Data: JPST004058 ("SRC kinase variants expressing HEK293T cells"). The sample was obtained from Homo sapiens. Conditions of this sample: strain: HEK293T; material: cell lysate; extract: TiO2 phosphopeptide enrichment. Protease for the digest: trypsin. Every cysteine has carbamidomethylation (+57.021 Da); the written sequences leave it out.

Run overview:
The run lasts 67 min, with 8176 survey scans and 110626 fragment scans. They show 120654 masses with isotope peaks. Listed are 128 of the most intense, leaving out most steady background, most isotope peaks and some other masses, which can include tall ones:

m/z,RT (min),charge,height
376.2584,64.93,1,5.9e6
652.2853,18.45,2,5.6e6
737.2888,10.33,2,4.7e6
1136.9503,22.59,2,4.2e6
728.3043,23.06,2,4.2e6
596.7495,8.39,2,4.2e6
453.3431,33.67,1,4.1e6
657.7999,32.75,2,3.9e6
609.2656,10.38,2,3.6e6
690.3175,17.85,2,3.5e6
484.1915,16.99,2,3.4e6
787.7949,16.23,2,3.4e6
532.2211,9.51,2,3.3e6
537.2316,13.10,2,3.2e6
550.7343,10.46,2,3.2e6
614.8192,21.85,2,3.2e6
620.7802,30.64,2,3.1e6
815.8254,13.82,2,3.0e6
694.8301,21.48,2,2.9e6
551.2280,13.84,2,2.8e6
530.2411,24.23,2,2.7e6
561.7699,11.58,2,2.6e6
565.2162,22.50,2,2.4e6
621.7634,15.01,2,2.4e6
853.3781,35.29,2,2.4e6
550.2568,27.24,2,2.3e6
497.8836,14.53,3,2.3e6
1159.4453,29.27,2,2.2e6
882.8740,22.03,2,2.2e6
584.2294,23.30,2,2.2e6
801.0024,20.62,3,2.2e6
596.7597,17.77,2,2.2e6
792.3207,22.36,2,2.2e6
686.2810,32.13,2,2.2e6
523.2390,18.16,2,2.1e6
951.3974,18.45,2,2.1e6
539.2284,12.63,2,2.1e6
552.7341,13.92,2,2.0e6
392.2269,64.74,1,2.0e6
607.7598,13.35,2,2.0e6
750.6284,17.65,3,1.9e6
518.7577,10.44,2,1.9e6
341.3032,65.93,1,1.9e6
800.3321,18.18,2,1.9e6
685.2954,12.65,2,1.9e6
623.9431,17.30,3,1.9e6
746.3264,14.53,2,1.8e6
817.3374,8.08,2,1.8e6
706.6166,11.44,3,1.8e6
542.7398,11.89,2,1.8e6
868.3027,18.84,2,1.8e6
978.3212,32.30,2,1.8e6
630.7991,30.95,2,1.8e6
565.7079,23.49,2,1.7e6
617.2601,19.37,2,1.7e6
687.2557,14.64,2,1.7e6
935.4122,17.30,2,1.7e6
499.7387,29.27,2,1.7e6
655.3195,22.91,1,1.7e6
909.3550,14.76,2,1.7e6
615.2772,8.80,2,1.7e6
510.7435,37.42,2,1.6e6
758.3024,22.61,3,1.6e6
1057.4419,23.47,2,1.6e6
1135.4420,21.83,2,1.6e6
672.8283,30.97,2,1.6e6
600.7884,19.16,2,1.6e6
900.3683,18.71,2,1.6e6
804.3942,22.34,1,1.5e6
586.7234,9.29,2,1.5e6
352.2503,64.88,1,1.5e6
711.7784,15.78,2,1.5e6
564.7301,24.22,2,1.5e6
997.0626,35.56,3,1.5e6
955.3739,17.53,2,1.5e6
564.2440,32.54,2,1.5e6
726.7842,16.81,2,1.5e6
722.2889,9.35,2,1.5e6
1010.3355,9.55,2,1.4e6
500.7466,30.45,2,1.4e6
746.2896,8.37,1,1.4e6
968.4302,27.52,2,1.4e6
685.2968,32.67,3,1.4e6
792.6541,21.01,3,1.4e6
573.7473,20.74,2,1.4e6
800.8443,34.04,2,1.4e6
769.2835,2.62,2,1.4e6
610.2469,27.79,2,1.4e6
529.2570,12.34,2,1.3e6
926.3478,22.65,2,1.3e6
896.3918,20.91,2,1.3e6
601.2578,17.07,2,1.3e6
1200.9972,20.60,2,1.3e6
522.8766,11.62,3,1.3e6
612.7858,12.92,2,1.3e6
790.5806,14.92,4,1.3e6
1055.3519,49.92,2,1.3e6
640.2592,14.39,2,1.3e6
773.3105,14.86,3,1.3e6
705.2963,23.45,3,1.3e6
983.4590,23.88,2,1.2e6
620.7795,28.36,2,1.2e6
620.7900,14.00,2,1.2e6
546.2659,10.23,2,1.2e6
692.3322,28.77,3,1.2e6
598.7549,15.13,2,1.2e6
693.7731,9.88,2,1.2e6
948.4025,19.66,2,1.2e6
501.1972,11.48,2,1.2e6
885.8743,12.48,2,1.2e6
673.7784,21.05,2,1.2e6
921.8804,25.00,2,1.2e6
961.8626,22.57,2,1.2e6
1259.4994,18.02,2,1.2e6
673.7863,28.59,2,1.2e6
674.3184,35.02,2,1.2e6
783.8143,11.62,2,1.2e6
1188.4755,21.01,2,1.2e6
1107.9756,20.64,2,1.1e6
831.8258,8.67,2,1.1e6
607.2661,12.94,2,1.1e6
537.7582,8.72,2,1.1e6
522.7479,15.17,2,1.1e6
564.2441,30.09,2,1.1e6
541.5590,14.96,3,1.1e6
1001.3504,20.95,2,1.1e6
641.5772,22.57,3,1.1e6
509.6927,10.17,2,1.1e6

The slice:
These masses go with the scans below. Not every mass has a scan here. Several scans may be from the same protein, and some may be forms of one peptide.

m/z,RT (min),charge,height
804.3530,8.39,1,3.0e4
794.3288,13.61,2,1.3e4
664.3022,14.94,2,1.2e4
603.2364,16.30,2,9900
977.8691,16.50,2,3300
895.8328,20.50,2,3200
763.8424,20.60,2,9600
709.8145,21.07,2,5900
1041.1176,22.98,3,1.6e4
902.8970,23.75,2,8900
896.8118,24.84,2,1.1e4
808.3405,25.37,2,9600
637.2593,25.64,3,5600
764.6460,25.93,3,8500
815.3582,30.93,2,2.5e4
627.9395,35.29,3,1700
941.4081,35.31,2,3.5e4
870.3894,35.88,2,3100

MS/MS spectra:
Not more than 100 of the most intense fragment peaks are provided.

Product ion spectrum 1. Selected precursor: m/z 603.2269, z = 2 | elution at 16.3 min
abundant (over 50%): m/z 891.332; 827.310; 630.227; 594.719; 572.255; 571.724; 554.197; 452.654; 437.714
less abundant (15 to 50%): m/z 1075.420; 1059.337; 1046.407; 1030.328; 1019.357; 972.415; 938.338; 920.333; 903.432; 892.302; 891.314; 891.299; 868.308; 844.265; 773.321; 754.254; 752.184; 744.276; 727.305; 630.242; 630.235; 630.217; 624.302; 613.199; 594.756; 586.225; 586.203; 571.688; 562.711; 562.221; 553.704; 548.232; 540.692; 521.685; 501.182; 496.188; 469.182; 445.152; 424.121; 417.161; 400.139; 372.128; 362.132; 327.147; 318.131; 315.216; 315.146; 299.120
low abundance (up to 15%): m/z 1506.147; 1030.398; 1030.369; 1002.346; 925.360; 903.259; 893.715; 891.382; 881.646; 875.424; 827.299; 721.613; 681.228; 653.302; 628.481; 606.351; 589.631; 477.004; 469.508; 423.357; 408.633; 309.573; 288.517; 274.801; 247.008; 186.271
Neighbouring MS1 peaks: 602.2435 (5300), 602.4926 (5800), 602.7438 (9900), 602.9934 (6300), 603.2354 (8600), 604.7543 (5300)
What it could be:
- WQM[Oxidation]NPY[Phospho]DR	99%
From: ATP-dependent RNA helicase DDX1 (DDX1, Q92499)
Ion assignments: 630.23 -> y4; 744.28 -> y5; 891.30 -> y6; 1019.36 -> y7; 315.15 -> b2; 613.20 -> y4-17; 827.31 -> y6-64; 1002.35 -> y7-17; 501.18 -> y7-18(2+); 445.15 -> b3-17; 594.72 -> p-17(2+)

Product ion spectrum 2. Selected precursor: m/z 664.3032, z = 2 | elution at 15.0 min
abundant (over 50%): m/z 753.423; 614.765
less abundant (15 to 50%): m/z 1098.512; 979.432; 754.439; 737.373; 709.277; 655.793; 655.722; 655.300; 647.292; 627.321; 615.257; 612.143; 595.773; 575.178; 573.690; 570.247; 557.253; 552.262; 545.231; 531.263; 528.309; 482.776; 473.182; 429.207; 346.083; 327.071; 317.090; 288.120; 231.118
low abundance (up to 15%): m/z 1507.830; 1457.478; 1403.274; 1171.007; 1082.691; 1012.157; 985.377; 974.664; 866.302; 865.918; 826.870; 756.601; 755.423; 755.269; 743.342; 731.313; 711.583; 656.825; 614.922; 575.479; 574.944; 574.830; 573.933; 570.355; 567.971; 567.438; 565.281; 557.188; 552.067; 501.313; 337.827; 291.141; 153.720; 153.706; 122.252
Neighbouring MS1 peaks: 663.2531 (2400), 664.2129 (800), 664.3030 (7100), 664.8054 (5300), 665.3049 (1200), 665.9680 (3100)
What it could be:
- TETY[Phospho]PQGQPVK	65%
From: S1 RNA-binding domain-containing protein 1 (SRBD1, Q8N5C6), if the peptide is right
Ion assignments: 528.31 -> y5; 753.42 -> y7; 575.18 -> b4; 985.38 -> b8; 979.43 -> y8-17; 655.30 -> p-18(2+); 655.79 -> p-17(2+)

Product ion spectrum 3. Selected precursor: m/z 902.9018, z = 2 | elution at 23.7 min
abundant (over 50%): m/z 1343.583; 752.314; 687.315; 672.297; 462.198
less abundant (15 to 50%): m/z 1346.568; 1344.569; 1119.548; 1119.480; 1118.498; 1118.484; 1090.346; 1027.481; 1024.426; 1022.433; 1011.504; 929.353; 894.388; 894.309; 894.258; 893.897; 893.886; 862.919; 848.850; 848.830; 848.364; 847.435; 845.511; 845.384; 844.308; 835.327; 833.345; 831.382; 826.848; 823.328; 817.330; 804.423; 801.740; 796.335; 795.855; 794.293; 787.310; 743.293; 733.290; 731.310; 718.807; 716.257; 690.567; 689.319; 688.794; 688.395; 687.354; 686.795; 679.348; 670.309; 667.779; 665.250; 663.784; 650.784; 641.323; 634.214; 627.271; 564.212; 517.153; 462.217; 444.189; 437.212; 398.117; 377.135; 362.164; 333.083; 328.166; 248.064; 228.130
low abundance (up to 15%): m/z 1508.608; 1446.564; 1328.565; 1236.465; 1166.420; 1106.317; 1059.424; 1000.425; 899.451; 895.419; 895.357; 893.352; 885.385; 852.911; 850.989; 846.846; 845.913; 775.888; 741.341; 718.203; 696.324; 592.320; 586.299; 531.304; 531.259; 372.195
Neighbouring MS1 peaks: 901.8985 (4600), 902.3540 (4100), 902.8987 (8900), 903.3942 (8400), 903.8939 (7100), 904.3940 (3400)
What it could be:
- LTSCPQPLNETSY[Phospho]SK	90%
From: Transcription factor TFIIIB component B'' homolog (BDP1, A6H8Y1)
Ion assignments: 564.21 -> y4; 665.25 -> y5; 794.29 -> y6; 1118.48 -> y9; 1343.58 -> y11; 672.30 -> y11(2+); 752.31 -> y12(2+); 462.20 -> b4; 687.32 -> b6; 1011.50 -> b9; 663.78 -> y11-17(2+); 743.29 -> y12-18(2+); 787.31 -> y13-17(2+); 444.19 -> b4-18; 893.89 -> p-18(2+); 894.39 -> p-17(2+); 1119.48 -> y9 iso1

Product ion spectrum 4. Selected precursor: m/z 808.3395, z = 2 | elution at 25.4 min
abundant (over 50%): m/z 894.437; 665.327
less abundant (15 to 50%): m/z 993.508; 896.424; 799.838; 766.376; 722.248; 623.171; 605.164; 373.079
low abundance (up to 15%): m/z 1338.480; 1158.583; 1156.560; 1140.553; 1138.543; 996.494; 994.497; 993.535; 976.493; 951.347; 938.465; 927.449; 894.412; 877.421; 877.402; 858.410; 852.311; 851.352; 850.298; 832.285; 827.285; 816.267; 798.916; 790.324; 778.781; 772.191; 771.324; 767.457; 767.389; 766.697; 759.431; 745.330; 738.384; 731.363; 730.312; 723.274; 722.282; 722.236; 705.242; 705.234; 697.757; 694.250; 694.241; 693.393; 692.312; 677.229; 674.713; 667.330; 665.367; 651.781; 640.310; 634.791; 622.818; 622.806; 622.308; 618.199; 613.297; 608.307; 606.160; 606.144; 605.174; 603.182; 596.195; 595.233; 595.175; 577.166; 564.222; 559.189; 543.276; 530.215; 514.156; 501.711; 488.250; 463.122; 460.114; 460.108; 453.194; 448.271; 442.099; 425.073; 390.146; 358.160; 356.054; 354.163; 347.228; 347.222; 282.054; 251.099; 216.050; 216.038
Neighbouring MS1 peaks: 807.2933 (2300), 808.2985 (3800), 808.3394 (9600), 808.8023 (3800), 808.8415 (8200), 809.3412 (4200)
What it could be:
- Y[Phospho]ESYVQTGCTSLK	99%
From: Katanin p80 WD40 repeat-containing subunit B1 (KATNB1, Q9BVA0)
Ion assignments: 347.23 -> y3; 448.27 -> y4; 608.31 -> y5; 665.33 -> y6; 766.38 -> y7; 894.44 -> y8; 993.51 -> y9; 1156.56 -> y10; 622.31 -> y11(2+); 373.08 -> b2; 460.11 -> b3; 623.17 -> b4; 722.25 -> b5; 850.30 -> b6; 951.35 -> b7; 877.40 -> y8-17; 976.49 -> y9-17; 488.25 -> y9-18(2+); 1138.54 -> y10-18; 613.30 -> y11-18(2+); 442.10 -> b3-18; 605.16 -> b4-18; 832.29 -> b6-18; 1338.48 -> b11-18; 216.04 -> a1; 595.18 -> a4; 694.25 -> a5; 799.84 -> p-17(2+); 622.81 -> y11(2+) iso1

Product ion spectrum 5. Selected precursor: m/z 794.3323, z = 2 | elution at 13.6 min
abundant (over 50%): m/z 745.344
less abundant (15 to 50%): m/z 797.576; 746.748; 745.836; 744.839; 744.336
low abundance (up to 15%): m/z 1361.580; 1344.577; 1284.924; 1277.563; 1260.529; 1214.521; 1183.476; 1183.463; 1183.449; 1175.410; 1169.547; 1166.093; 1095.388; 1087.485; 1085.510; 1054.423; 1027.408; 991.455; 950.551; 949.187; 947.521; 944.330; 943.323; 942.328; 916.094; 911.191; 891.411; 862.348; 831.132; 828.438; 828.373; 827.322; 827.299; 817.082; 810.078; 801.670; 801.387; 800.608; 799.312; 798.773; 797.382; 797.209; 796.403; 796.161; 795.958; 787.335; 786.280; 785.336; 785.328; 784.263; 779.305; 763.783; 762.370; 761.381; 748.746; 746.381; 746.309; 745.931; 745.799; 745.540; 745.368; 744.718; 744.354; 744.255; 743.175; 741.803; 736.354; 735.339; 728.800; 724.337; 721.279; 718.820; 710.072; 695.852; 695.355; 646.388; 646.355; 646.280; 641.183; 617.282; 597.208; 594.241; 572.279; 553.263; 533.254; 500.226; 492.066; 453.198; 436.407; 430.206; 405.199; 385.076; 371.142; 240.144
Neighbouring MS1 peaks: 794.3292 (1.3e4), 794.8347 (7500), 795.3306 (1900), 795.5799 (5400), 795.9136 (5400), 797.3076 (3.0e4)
What it could be:
- RGDTS[Phospho]TEDIQEEK	95%
From: C-myc promoter-binding protein (DENND4A, Q7Z401)
Ion assignments: 405.20 -> y3; 533.25 -> y4; 761.38 -> y6; 991.46 -> y8; 430.21 -> b4; 597.21 -> b5; 827.30 -> b7; 942.33 -> b8; 1183.46 -> b10; 721.28 -> b12(2+); 744.34 -> y6-17; 1214.52 -> b11-98; 745.34 -> p-98(2+); 785.33 -> p-18(2+)

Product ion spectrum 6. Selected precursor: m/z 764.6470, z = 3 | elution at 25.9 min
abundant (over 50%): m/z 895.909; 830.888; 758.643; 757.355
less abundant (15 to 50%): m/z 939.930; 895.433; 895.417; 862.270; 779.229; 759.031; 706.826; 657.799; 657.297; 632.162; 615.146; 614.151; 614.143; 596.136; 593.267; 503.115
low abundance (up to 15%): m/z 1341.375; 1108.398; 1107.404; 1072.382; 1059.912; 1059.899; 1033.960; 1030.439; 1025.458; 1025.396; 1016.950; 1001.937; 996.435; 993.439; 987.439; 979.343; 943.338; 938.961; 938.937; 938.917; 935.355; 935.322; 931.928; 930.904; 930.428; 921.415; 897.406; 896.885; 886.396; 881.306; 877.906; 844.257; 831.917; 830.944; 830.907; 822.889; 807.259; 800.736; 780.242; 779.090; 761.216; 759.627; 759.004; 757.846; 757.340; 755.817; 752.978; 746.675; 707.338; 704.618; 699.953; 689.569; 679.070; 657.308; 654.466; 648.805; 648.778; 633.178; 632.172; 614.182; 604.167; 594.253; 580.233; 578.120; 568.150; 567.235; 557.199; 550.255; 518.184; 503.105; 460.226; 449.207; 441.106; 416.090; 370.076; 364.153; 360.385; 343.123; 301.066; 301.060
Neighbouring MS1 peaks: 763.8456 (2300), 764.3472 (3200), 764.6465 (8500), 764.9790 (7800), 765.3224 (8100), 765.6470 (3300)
What it could be:
- Y[Phospho]GDSEFTVQSTTGHCVHMR	90%
From: Heterogeneous nuclear ribonucleoprotein F (HNRNPF, P52597)
Ion assignments: 593.27 -> y10(2+); 657.30 -> y11(2+); 706.83 -> y12(2+); 757.36 -> y13(2+); 830.89 -> y14(2+); 895.42 -> y15(2+); 938.92 -> y16(2+); 996.44 -> y17(2+); 301.06 -> b2; 416.09 -> b3; 503.12 -> b4; 632.16 -> b5; 779.23 -> b6; 979.34 -> b8; 1107.40 -> b9; 648.78 -> y11-17(2+); 886.40 -> y15-18(2+); 930.43 -> y16-17(2+); 987.44 -> y17-18(2+); 614.15 -> b5-18; 761.22 -> b6-18; 862.27 -> b7-18; 604.17 -> a5; 758.64 -> p-18(3+); 364.15 -> internal-SEF; 1108.40 -> b9 iso1

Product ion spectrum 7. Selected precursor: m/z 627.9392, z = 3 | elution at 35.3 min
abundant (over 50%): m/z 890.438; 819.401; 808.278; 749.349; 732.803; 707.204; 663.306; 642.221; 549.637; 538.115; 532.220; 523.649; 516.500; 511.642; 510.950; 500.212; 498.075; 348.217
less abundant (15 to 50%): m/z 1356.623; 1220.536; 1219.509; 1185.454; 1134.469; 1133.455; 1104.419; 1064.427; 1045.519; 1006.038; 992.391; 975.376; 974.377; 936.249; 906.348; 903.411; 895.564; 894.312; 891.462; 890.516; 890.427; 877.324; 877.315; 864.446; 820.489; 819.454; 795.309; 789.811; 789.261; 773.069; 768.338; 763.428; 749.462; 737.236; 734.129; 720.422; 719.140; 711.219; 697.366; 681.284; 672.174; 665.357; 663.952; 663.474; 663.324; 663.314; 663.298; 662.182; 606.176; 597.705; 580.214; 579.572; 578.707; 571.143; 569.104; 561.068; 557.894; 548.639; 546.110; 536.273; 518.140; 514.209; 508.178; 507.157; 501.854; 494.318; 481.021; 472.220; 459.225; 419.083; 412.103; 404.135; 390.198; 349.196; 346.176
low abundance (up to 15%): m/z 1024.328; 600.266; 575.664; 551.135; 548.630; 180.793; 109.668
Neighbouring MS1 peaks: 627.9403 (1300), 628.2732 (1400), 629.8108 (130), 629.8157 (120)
What it could be:
- SVVDYNAY[Phospho]AGVWSQDK	90%
From: YTH domain-containing family protein 3 (YTHDF3, Q7Z739)
Ion assignments: 390.20 -> y3; 663.31 -> y5; 819.40 -> y7; 890.44 -> y8; 1133.46 -> y9; 749.35 -> b7; 992.39 -> b8; 1219.51 -> b11; 459.23 -> y4-18; 732.80 -> y12-17(2+); 789.81 -> y13-18(2+); 974.38 -> b8-18; 975.38 -> b8-18 iso1

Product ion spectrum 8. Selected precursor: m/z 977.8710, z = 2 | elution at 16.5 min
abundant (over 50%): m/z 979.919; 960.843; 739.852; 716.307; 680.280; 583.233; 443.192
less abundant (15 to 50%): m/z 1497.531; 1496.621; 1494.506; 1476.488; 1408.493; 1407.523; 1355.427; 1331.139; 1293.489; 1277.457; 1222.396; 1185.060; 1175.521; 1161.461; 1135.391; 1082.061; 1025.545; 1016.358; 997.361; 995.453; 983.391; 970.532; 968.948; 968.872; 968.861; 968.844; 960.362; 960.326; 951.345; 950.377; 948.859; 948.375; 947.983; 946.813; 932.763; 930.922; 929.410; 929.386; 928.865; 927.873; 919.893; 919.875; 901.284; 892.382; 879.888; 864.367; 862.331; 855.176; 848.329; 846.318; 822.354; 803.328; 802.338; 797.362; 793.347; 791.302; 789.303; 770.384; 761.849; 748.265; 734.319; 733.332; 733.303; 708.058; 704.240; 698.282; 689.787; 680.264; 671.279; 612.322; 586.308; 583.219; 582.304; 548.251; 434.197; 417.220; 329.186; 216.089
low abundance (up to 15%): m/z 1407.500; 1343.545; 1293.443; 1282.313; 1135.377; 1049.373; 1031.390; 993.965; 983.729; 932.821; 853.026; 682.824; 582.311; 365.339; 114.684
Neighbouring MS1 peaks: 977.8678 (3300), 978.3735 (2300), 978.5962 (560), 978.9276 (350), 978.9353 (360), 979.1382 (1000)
What it could be:
- METVSNASSSS[Phospho]NPSS[Phospho]PGR	35%
- METVSNASSS[Phospho]SNPSS[Phospho]PGR	30%
- METVSNASS[Phospho]SSNPSS[Phospho]PGR	10%
The fragments leave the site open.
From: Sister chromatid cohesion protein PDS5 homolog B (PDS5B, Q9NTI5), if the peptide is right
Ion assignments under the best match: 329.19 -> y3; 583.22 -> y5; 680.28 -> y6; 1135.38 -> y10; 1222.40 -> y11; 1293.44 -> y12; 1407.50 -> y13; 704.24 -> y13(2+); 1494.51 -> y14; 733.33 -> b7; 582.30 -> y6-98; 950.38 -> y9-98; 1476.49 -> y14-18; 443.19 -> b4-18; 802.34 -> b8-18; 803.33 -> b8-17; 928.87 -> p-98(2+); 968.86 -> p-18(2+)

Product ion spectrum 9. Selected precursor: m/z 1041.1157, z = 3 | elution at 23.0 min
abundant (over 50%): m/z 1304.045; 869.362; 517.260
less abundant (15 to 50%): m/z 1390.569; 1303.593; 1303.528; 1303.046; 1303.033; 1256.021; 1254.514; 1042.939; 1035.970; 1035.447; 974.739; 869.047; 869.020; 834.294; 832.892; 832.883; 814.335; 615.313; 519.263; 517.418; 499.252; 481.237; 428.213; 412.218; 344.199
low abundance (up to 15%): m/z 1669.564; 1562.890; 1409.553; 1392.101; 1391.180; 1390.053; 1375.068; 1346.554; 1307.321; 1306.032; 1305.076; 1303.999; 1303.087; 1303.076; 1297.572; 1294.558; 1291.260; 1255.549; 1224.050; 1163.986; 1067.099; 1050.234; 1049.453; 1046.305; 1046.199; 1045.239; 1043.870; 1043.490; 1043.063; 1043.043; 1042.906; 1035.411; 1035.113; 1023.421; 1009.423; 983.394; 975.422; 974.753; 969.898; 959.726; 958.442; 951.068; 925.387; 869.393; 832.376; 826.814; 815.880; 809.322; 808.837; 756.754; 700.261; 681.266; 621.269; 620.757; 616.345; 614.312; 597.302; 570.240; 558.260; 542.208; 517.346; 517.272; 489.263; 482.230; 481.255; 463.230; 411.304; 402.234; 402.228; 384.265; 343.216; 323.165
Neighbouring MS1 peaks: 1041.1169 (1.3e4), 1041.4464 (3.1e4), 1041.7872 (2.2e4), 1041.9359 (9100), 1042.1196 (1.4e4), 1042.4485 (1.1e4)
What it could be:
- SLAASSPPPCSQPSQCPEEKPQESS[Phospho]PMK	80%
- SLAASSPPPCSQPSQCPEEKPQES[Phospho]SPMK	10%
The fragments leave the site open.
From: tRNA-splicing endonuclease subunit Sen54 (TSEN54, Q7Z6J9)
Ion assignments under the best match: 542.21 -> y4; 983.39 -> y8; 620.76 -> y10(2+); 969.90 -> y16(2+); 1254.51 -> y21(2+); 1303.05 -> y22(2+); 1346.55 -> y23(2+); 1390.05 -> y24(2+); 517.26 -> b6; 614.31 -> b7; 869.36 -> y14-17(2+); 1297.57 -> y23-98(2+); 412.22 -> b5-18; 499.25 -> b6-18; 489.26 -> a6; 1035.11 -> p-18(3+); 1035.45 -> p-17(3+)

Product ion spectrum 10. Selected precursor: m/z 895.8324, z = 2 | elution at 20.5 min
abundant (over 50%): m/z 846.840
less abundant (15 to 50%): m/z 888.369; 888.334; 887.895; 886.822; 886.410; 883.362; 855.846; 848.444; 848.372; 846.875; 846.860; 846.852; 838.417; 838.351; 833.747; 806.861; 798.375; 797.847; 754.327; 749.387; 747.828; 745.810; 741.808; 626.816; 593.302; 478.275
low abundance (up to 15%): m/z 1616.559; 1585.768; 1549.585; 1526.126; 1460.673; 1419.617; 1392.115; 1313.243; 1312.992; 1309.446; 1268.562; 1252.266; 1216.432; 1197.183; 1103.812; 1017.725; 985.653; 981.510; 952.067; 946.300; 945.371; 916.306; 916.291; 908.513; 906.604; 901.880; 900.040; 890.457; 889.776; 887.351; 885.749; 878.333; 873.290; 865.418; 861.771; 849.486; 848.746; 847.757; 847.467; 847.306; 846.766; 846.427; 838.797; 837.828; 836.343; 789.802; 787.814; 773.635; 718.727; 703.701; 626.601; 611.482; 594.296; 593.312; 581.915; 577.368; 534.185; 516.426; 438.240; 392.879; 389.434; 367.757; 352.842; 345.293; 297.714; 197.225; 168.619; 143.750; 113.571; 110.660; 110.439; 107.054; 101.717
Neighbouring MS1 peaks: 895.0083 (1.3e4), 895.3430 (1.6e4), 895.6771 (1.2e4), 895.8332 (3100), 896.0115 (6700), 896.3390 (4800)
What it could be:
- HS[Phospho]GPNS[Phospho]ADSANDGFVR	85%
From: Heterogeneous nuclear ribonucleoprotein F (HNRNPF, P52597)
Ion assignments: 478.28 -> y4; 593.30 -> y5; 865.42 -> y8; 1616.56 -> b15; 846.84 -> p-98(2+); 886.82 -> p-18(2+)

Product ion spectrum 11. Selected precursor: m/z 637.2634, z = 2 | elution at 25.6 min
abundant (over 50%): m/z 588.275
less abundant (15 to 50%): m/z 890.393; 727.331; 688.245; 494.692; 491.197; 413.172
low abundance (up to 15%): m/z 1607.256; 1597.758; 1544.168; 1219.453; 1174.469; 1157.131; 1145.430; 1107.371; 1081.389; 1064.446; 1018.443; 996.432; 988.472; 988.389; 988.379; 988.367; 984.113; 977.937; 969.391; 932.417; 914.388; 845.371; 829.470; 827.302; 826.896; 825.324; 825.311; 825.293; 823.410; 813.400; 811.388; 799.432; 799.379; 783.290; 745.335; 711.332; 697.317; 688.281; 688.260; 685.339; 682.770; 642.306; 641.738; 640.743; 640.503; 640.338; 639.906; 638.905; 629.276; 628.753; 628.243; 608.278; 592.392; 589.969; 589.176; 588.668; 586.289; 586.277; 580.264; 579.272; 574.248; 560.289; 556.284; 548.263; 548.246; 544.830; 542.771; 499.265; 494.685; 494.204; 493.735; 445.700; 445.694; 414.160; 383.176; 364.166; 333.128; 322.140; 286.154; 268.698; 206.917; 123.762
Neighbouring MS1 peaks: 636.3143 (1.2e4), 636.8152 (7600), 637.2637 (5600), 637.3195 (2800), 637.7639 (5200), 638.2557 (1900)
What it could be:
- VWYHVCSS[Phospho]R	65%
- VWYHVCS[Phospho]SR	30%
The fragments leave the site open.
From: ATP-dependent RNA helicase DDX1 (DDX1, Q92499)
Ion assignments under the best match: 589.18 -> y4; 688.25 -> y5; 825.31 -> y6; 988.37 -> y7; 494.69 -> y7(2+); 1174.47 -> y8; 286.15 -> b2; 586.28 -> b4; 685.34 -> b5; 845.37 -> b6; 932.42 -> b7; 491.20 -> y4-98; 727.33 -> y6-98; 364.17 -> y6-98(2+); 890.39 -> y7-98; 445.70 -> y7-98(2+); 914.39 -> b7-18; 1081.39 -> b8-18; 588.28 -> p-98(2+); 628.75 -> p-17(2+)

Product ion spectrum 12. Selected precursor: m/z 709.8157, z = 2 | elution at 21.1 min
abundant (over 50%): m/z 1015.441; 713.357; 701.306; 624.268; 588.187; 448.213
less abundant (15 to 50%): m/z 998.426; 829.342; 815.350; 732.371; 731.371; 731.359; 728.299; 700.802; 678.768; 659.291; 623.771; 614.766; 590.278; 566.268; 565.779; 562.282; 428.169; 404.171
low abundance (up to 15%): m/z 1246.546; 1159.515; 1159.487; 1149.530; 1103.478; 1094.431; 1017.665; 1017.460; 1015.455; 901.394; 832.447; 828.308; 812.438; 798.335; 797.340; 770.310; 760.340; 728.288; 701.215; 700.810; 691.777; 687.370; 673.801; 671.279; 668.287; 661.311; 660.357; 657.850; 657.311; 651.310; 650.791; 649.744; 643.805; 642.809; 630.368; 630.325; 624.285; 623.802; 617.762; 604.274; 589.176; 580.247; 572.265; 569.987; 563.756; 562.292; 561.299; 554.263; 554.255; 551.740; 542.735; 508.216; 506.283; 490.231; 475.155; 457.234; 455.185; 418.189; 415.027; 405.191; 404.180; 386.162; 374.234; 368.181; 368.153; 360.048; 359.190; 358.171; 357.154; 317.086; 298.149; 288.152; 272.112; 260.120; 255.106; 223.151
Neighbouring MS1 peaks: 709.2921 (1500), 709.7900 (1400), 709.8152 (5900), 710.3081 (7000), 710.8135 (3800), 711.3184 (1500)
What it could be:
- TASGSSVTS[Phospho]LDGTR	98%
From: Protein NDRG1 (NDRG1, Q92597)
Ion assignments: 448.21 -> y4; 561.30 -> y5; 728.30 -> y6; 829.34 -> y7; 1015.44 -> y9; 551.74 -> y10(2+); 1159.49 -> y11; 580.25 -> y11(2+); 1246.55 -> y12; 623.77 -> y12(2+); 659.29 -> y13(2+); 260.12 -> b3; 404.18 -> b5; 590.28 -> b7; 630.33 -> y6-98; 731.37 -> y7-98; 998.43 -> y9-17; 542.74 -> y10-18(2+); 614.77 -> y12-18(2+); 386.16 -> b5-18; 572.27 -> b7-18; 760.34 -> b9-98; 562.28 -> a7; 700.81 -> p-18(2+); 701.31 -> p-17(2+)

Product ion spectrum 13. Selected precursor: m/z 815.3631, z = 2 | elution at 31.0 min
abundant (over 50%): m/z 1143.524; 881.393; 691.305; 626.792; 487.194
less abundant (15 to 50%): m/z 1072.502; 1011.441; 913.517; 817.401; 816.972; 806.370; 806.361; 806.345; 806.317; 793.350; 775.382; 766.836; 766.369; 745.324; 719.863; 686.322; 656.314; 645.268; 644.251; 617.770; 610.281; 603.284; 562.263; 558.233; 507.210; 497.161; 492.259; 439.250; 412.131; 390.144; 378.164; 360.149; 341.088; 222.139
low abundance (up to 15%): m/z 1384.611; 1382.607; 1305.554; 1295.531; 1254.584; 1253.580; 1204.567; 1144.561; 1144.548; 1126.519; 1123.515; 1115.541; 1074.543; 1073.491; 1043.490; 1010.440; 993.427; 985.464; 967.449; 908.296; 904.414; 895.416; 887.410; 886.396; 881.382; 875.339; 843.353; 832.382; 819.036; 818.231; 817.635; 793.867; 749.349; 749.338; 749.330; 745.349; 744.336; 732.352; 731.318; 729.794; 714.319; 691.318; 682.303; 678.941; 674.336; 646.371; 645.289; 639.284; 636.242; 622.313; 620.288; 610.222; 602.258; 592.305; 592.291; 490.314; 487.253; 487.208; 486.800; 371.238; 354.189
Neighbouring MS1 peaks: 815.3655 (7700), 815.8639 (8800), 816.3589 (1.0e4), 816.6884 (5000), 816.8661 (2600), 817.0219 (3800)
What it could be:
- TFEELEHVSAPY[Phospho]K	99%
From: S1 RNA-binding domain-containing protein 1 (SRBD1, Q8N5C6)
Ion assignments: 390.14 -> y2; 487.19 -> y3; 558.23 -> y4; 645.27 -> y5; 744.34 -> y6; 881.39 -> y7; 1010.44 -> y8; 1123.52 -> y9; 562.26 -> y9(2+); 626.79 -> y10(2+); 691.31 -> y11(2+); 378.16 -> b3; 507.21 -> b4; 620.29 -> b5; 749.34 -> b6; 886.40 -> b7; 985.46 -> b8; 1072.50 -> b9; 1143.52 -> b10; 617.77 -> y10-18(2+); 682.30 -> y11-18(2+); 360.15 -> b3-18; 731.32 -> b6-18; 967.45 -> b8-18; 1115.54 -> a10; 766.37 -> p-98(2+); 806.36 -> p-18(2+); 341.09 -> internal-PY[Phospho]

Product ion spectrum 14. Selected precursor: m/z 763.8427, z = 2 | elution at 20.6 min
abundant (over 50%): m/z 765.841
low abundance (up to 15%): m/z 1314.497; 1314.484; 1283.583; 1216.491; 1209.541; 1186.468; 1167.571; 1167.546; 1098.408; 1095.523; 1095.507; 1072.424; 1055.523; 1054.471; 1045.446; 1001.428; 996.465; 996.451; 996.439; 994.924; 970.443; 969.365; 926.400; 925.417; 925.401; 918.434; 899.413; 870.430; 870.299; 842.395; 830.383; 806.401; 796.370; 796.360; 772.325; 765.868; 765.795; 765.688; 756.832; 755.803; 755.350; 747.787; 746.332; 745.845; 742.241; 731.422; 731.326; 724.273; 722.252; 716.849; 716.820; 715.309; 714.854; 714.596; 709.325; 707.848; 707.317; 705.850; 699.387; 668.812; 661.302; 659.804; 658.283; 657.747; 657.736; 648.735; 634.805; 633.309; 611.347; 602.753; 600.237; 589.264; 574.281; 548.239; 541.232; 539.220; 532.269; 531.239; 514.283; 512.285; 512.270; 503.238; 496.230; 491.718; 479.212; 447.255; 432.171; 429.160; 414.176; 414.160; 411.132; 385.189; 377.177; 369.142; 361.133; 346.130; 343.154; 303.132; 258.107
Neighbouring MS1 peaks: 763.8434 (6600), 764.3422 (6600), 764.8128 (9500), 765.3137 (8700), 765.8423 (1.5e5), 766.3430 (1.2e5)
What it could be:
- GRPSKT[Phospho]PSPS[Phospho]QPK	25%
- GRPSKT[Phospho]PS[Phospho]PSQPK	20%
The fragments leave the site open.
From: Sister chromatid cohesion protein PDS5 homolog B (PDS5B, Q9NTI5), if the peptide is right
Ion assignments under the best match: 539.22 -> y4; 1216.49 -> y10; 707.32 -> b6; 600.24 -> y10-17(2+); 970.44 -> b9-18; 714.85 -> p-98(2+)

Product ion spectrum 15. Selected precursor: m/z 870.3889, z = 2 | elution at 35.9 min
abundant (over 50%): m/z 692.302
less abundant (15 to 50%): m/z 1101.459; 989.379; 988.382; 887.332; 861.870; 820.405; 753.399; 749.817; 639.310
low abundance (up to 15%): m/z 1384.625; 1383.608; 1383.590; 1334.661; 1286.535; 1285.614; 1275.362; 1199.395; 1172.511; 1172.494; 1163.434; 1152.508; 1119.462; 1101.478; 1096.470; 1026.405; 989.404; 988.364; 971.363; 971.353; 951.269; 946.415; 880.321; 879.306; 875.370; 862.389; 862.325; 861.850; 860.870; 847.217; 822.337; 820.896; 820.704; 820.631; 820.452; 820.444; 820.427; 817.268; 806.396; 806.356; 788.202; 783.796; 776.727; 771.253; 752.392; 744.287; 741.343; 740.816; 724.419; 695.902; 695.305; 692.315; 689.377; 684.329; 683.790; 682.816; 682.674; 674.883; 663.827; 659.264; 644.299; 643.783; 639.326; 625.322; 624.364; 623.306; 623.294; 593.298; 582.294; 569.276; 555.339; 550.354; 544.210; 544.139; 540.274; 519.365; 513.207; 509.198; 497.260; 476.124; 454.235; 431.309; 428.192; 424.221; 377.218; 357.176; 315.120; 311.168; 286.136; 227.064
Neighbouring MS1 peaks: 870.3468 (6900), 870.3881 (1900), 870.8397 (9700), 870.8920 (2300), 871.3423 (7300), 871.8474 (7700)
What it could be:
- AGIDPNAITY[Phospho]GYYNK	95%
From: C-myc promoter-binding protein (DENND4A, Q7Z401)
Ion assignments: 424.22 -> y3; 644.30 -> y5; 887.33 -> y6; 988.38 -> y7; 1101.46 -> y8; 1172.51 -> y9; 1286.54 -> y10; 643.78 -> y10(2+); 1383.59 -> y11; 692.30 -> y11(2+); 749.82 -> y12(2+); 806.36 -> y13(2+); 357.18 -> b4; 454.24 -> b5; 639.31 -> b7; 752.39 -> b8; 1096.47 -> b10; 971.35 -> y7-17; 683.79 -> y11-17(2+); 740.82 -> y12-18(2+); 861.87 -> p-17(2+); 989.38 -> y7 iso1

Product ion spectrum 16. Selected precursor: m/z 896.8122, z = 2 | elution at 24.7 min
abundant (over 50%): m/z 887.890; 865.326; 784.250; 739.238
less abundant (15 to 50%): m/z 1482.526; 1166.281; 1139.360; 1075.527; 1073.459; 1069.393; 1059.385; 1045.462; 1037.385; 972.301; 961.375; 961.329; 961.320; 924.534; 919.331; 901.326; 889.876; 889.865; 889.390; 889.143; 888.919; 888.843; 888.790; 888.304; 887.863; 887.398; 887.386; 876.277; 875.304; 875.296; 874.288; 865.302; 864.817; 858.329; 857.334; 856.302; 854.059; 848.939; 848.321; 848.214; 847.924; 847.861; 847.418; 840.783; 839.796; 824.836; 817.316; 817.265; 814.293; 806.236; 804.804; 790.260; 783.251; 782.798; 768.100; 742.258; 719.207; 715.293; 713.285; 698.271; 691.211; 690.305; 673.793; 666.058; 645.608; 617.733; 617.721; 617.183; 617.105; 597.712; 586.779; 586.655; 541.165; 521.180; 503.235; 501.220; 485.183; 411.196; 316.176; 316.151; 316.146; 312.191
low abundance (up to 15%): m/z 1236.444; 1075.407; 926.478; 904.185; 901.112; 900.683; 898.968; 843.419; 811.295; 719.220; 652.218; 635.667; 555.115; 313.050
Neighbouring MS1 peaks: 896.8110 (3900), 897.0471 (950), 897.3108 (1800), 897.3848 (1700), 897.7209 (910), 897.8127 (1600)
What it could be:
- DLSY[Phospho]CLSGM[Oxidation]Y[Phospho]DHR	90%
From: Heterogeneous nuclear ribonucleoprotein F (HNRNPF, P52597)
Ion assignments: 817.27 -> y5; 874.29 -> y6; 961.32 -> y7; 617.72 -> y9(2+); 739.24 -> y10(2+); 316.15 -> b3; 719.21 -> b5; 919.33 -> b7; 652.22 -> y4-18; 541.17 -> b4-18; 814.29 -> b6-18; 901.33 -> b7-18; 1059.39 -> b9-64; 691.21 -> a5; 888.30 -> p-17(2+)

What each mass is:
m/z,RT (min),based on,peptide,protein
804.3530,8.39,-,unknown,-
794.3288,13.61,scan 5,RGDTS[Phospho]TEDIQEEK,DENND4A
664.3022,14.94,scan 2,TETY[Phospho]PQGQPVK (uncertain),"SRBD1, if the peptide is right"
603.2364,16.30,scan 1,WQM[Oxidation]NPY[Phospho]DR,DDX1
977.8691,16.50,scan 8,METVSNASSSS[Phospho]NPSS[Phospho]PGR (only a guess),"PDS5B, if the peptide is right"
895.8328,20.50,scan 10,HS[Phospho]GPNS[Phospho]ADSANDGFVR,HNRNPF
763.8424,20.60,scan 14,GRPSKT[Phospho]PSPS[Phospho]QPK (only a guess),"PDS5B, if the peptide is right"
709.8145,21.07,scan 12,TASGSSVTS[Phospho]LDGTR,NDRG1
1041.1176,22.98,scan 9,SLAASSPPPCSQPSQCPEEKPQESS[Phospho]PMK (site uncertain),TSEN54
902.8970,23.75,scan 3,LTSCPQPLNETSY[Phospho]SK,BDP1
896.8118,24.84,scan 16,DLSY[Phospho]CLSGM[Oxidation]Y[Phospho]DHR,HNRNPF
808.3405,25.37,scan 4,Y[Phospho]ESYVQTGCTSLK,KATNB1
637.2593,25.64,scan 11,VWYHVCSS[Phospho]R (site uncertain),DDX1
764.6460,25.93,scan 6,Y[Phospho]GDSEFTVQSTTGHCVHMR,HNRNPF
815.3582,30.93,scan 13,TFEELEHVSAPY[Phospho]K,SRBD1
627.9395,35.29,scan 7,SVVDYNAY[Phospho]AGVWSQDK,YTHDF3
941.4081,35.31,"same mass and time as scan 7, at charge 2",SVVDYNAY[Phospho]AGVWSQDK,YTHDF3
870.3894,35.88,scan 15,AGIDPNAITY[Phospho]GYYNK,DENND4A

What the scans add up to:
- Scans 1 and 11: 2 peptides of ATP-dependent RNA helicase DDX1 (DDX1, Q92499). These scans cover residues 91-98 and 626-634 of its 740 residues.
- Scans 5 and 15: 2 peptides of C-myc promoter-binding protein (DENND4A, Q7Z401). These scans cover residues 839-853 and 918-930 of its 1863 residues.
- Scans 6, 10 and 16: 3 peptides of Heterogeneous nuclear ribonucleoprotein F (HNRNPF, P52597). These scans cover residues 99-114 and 263-294 of its 415 residues.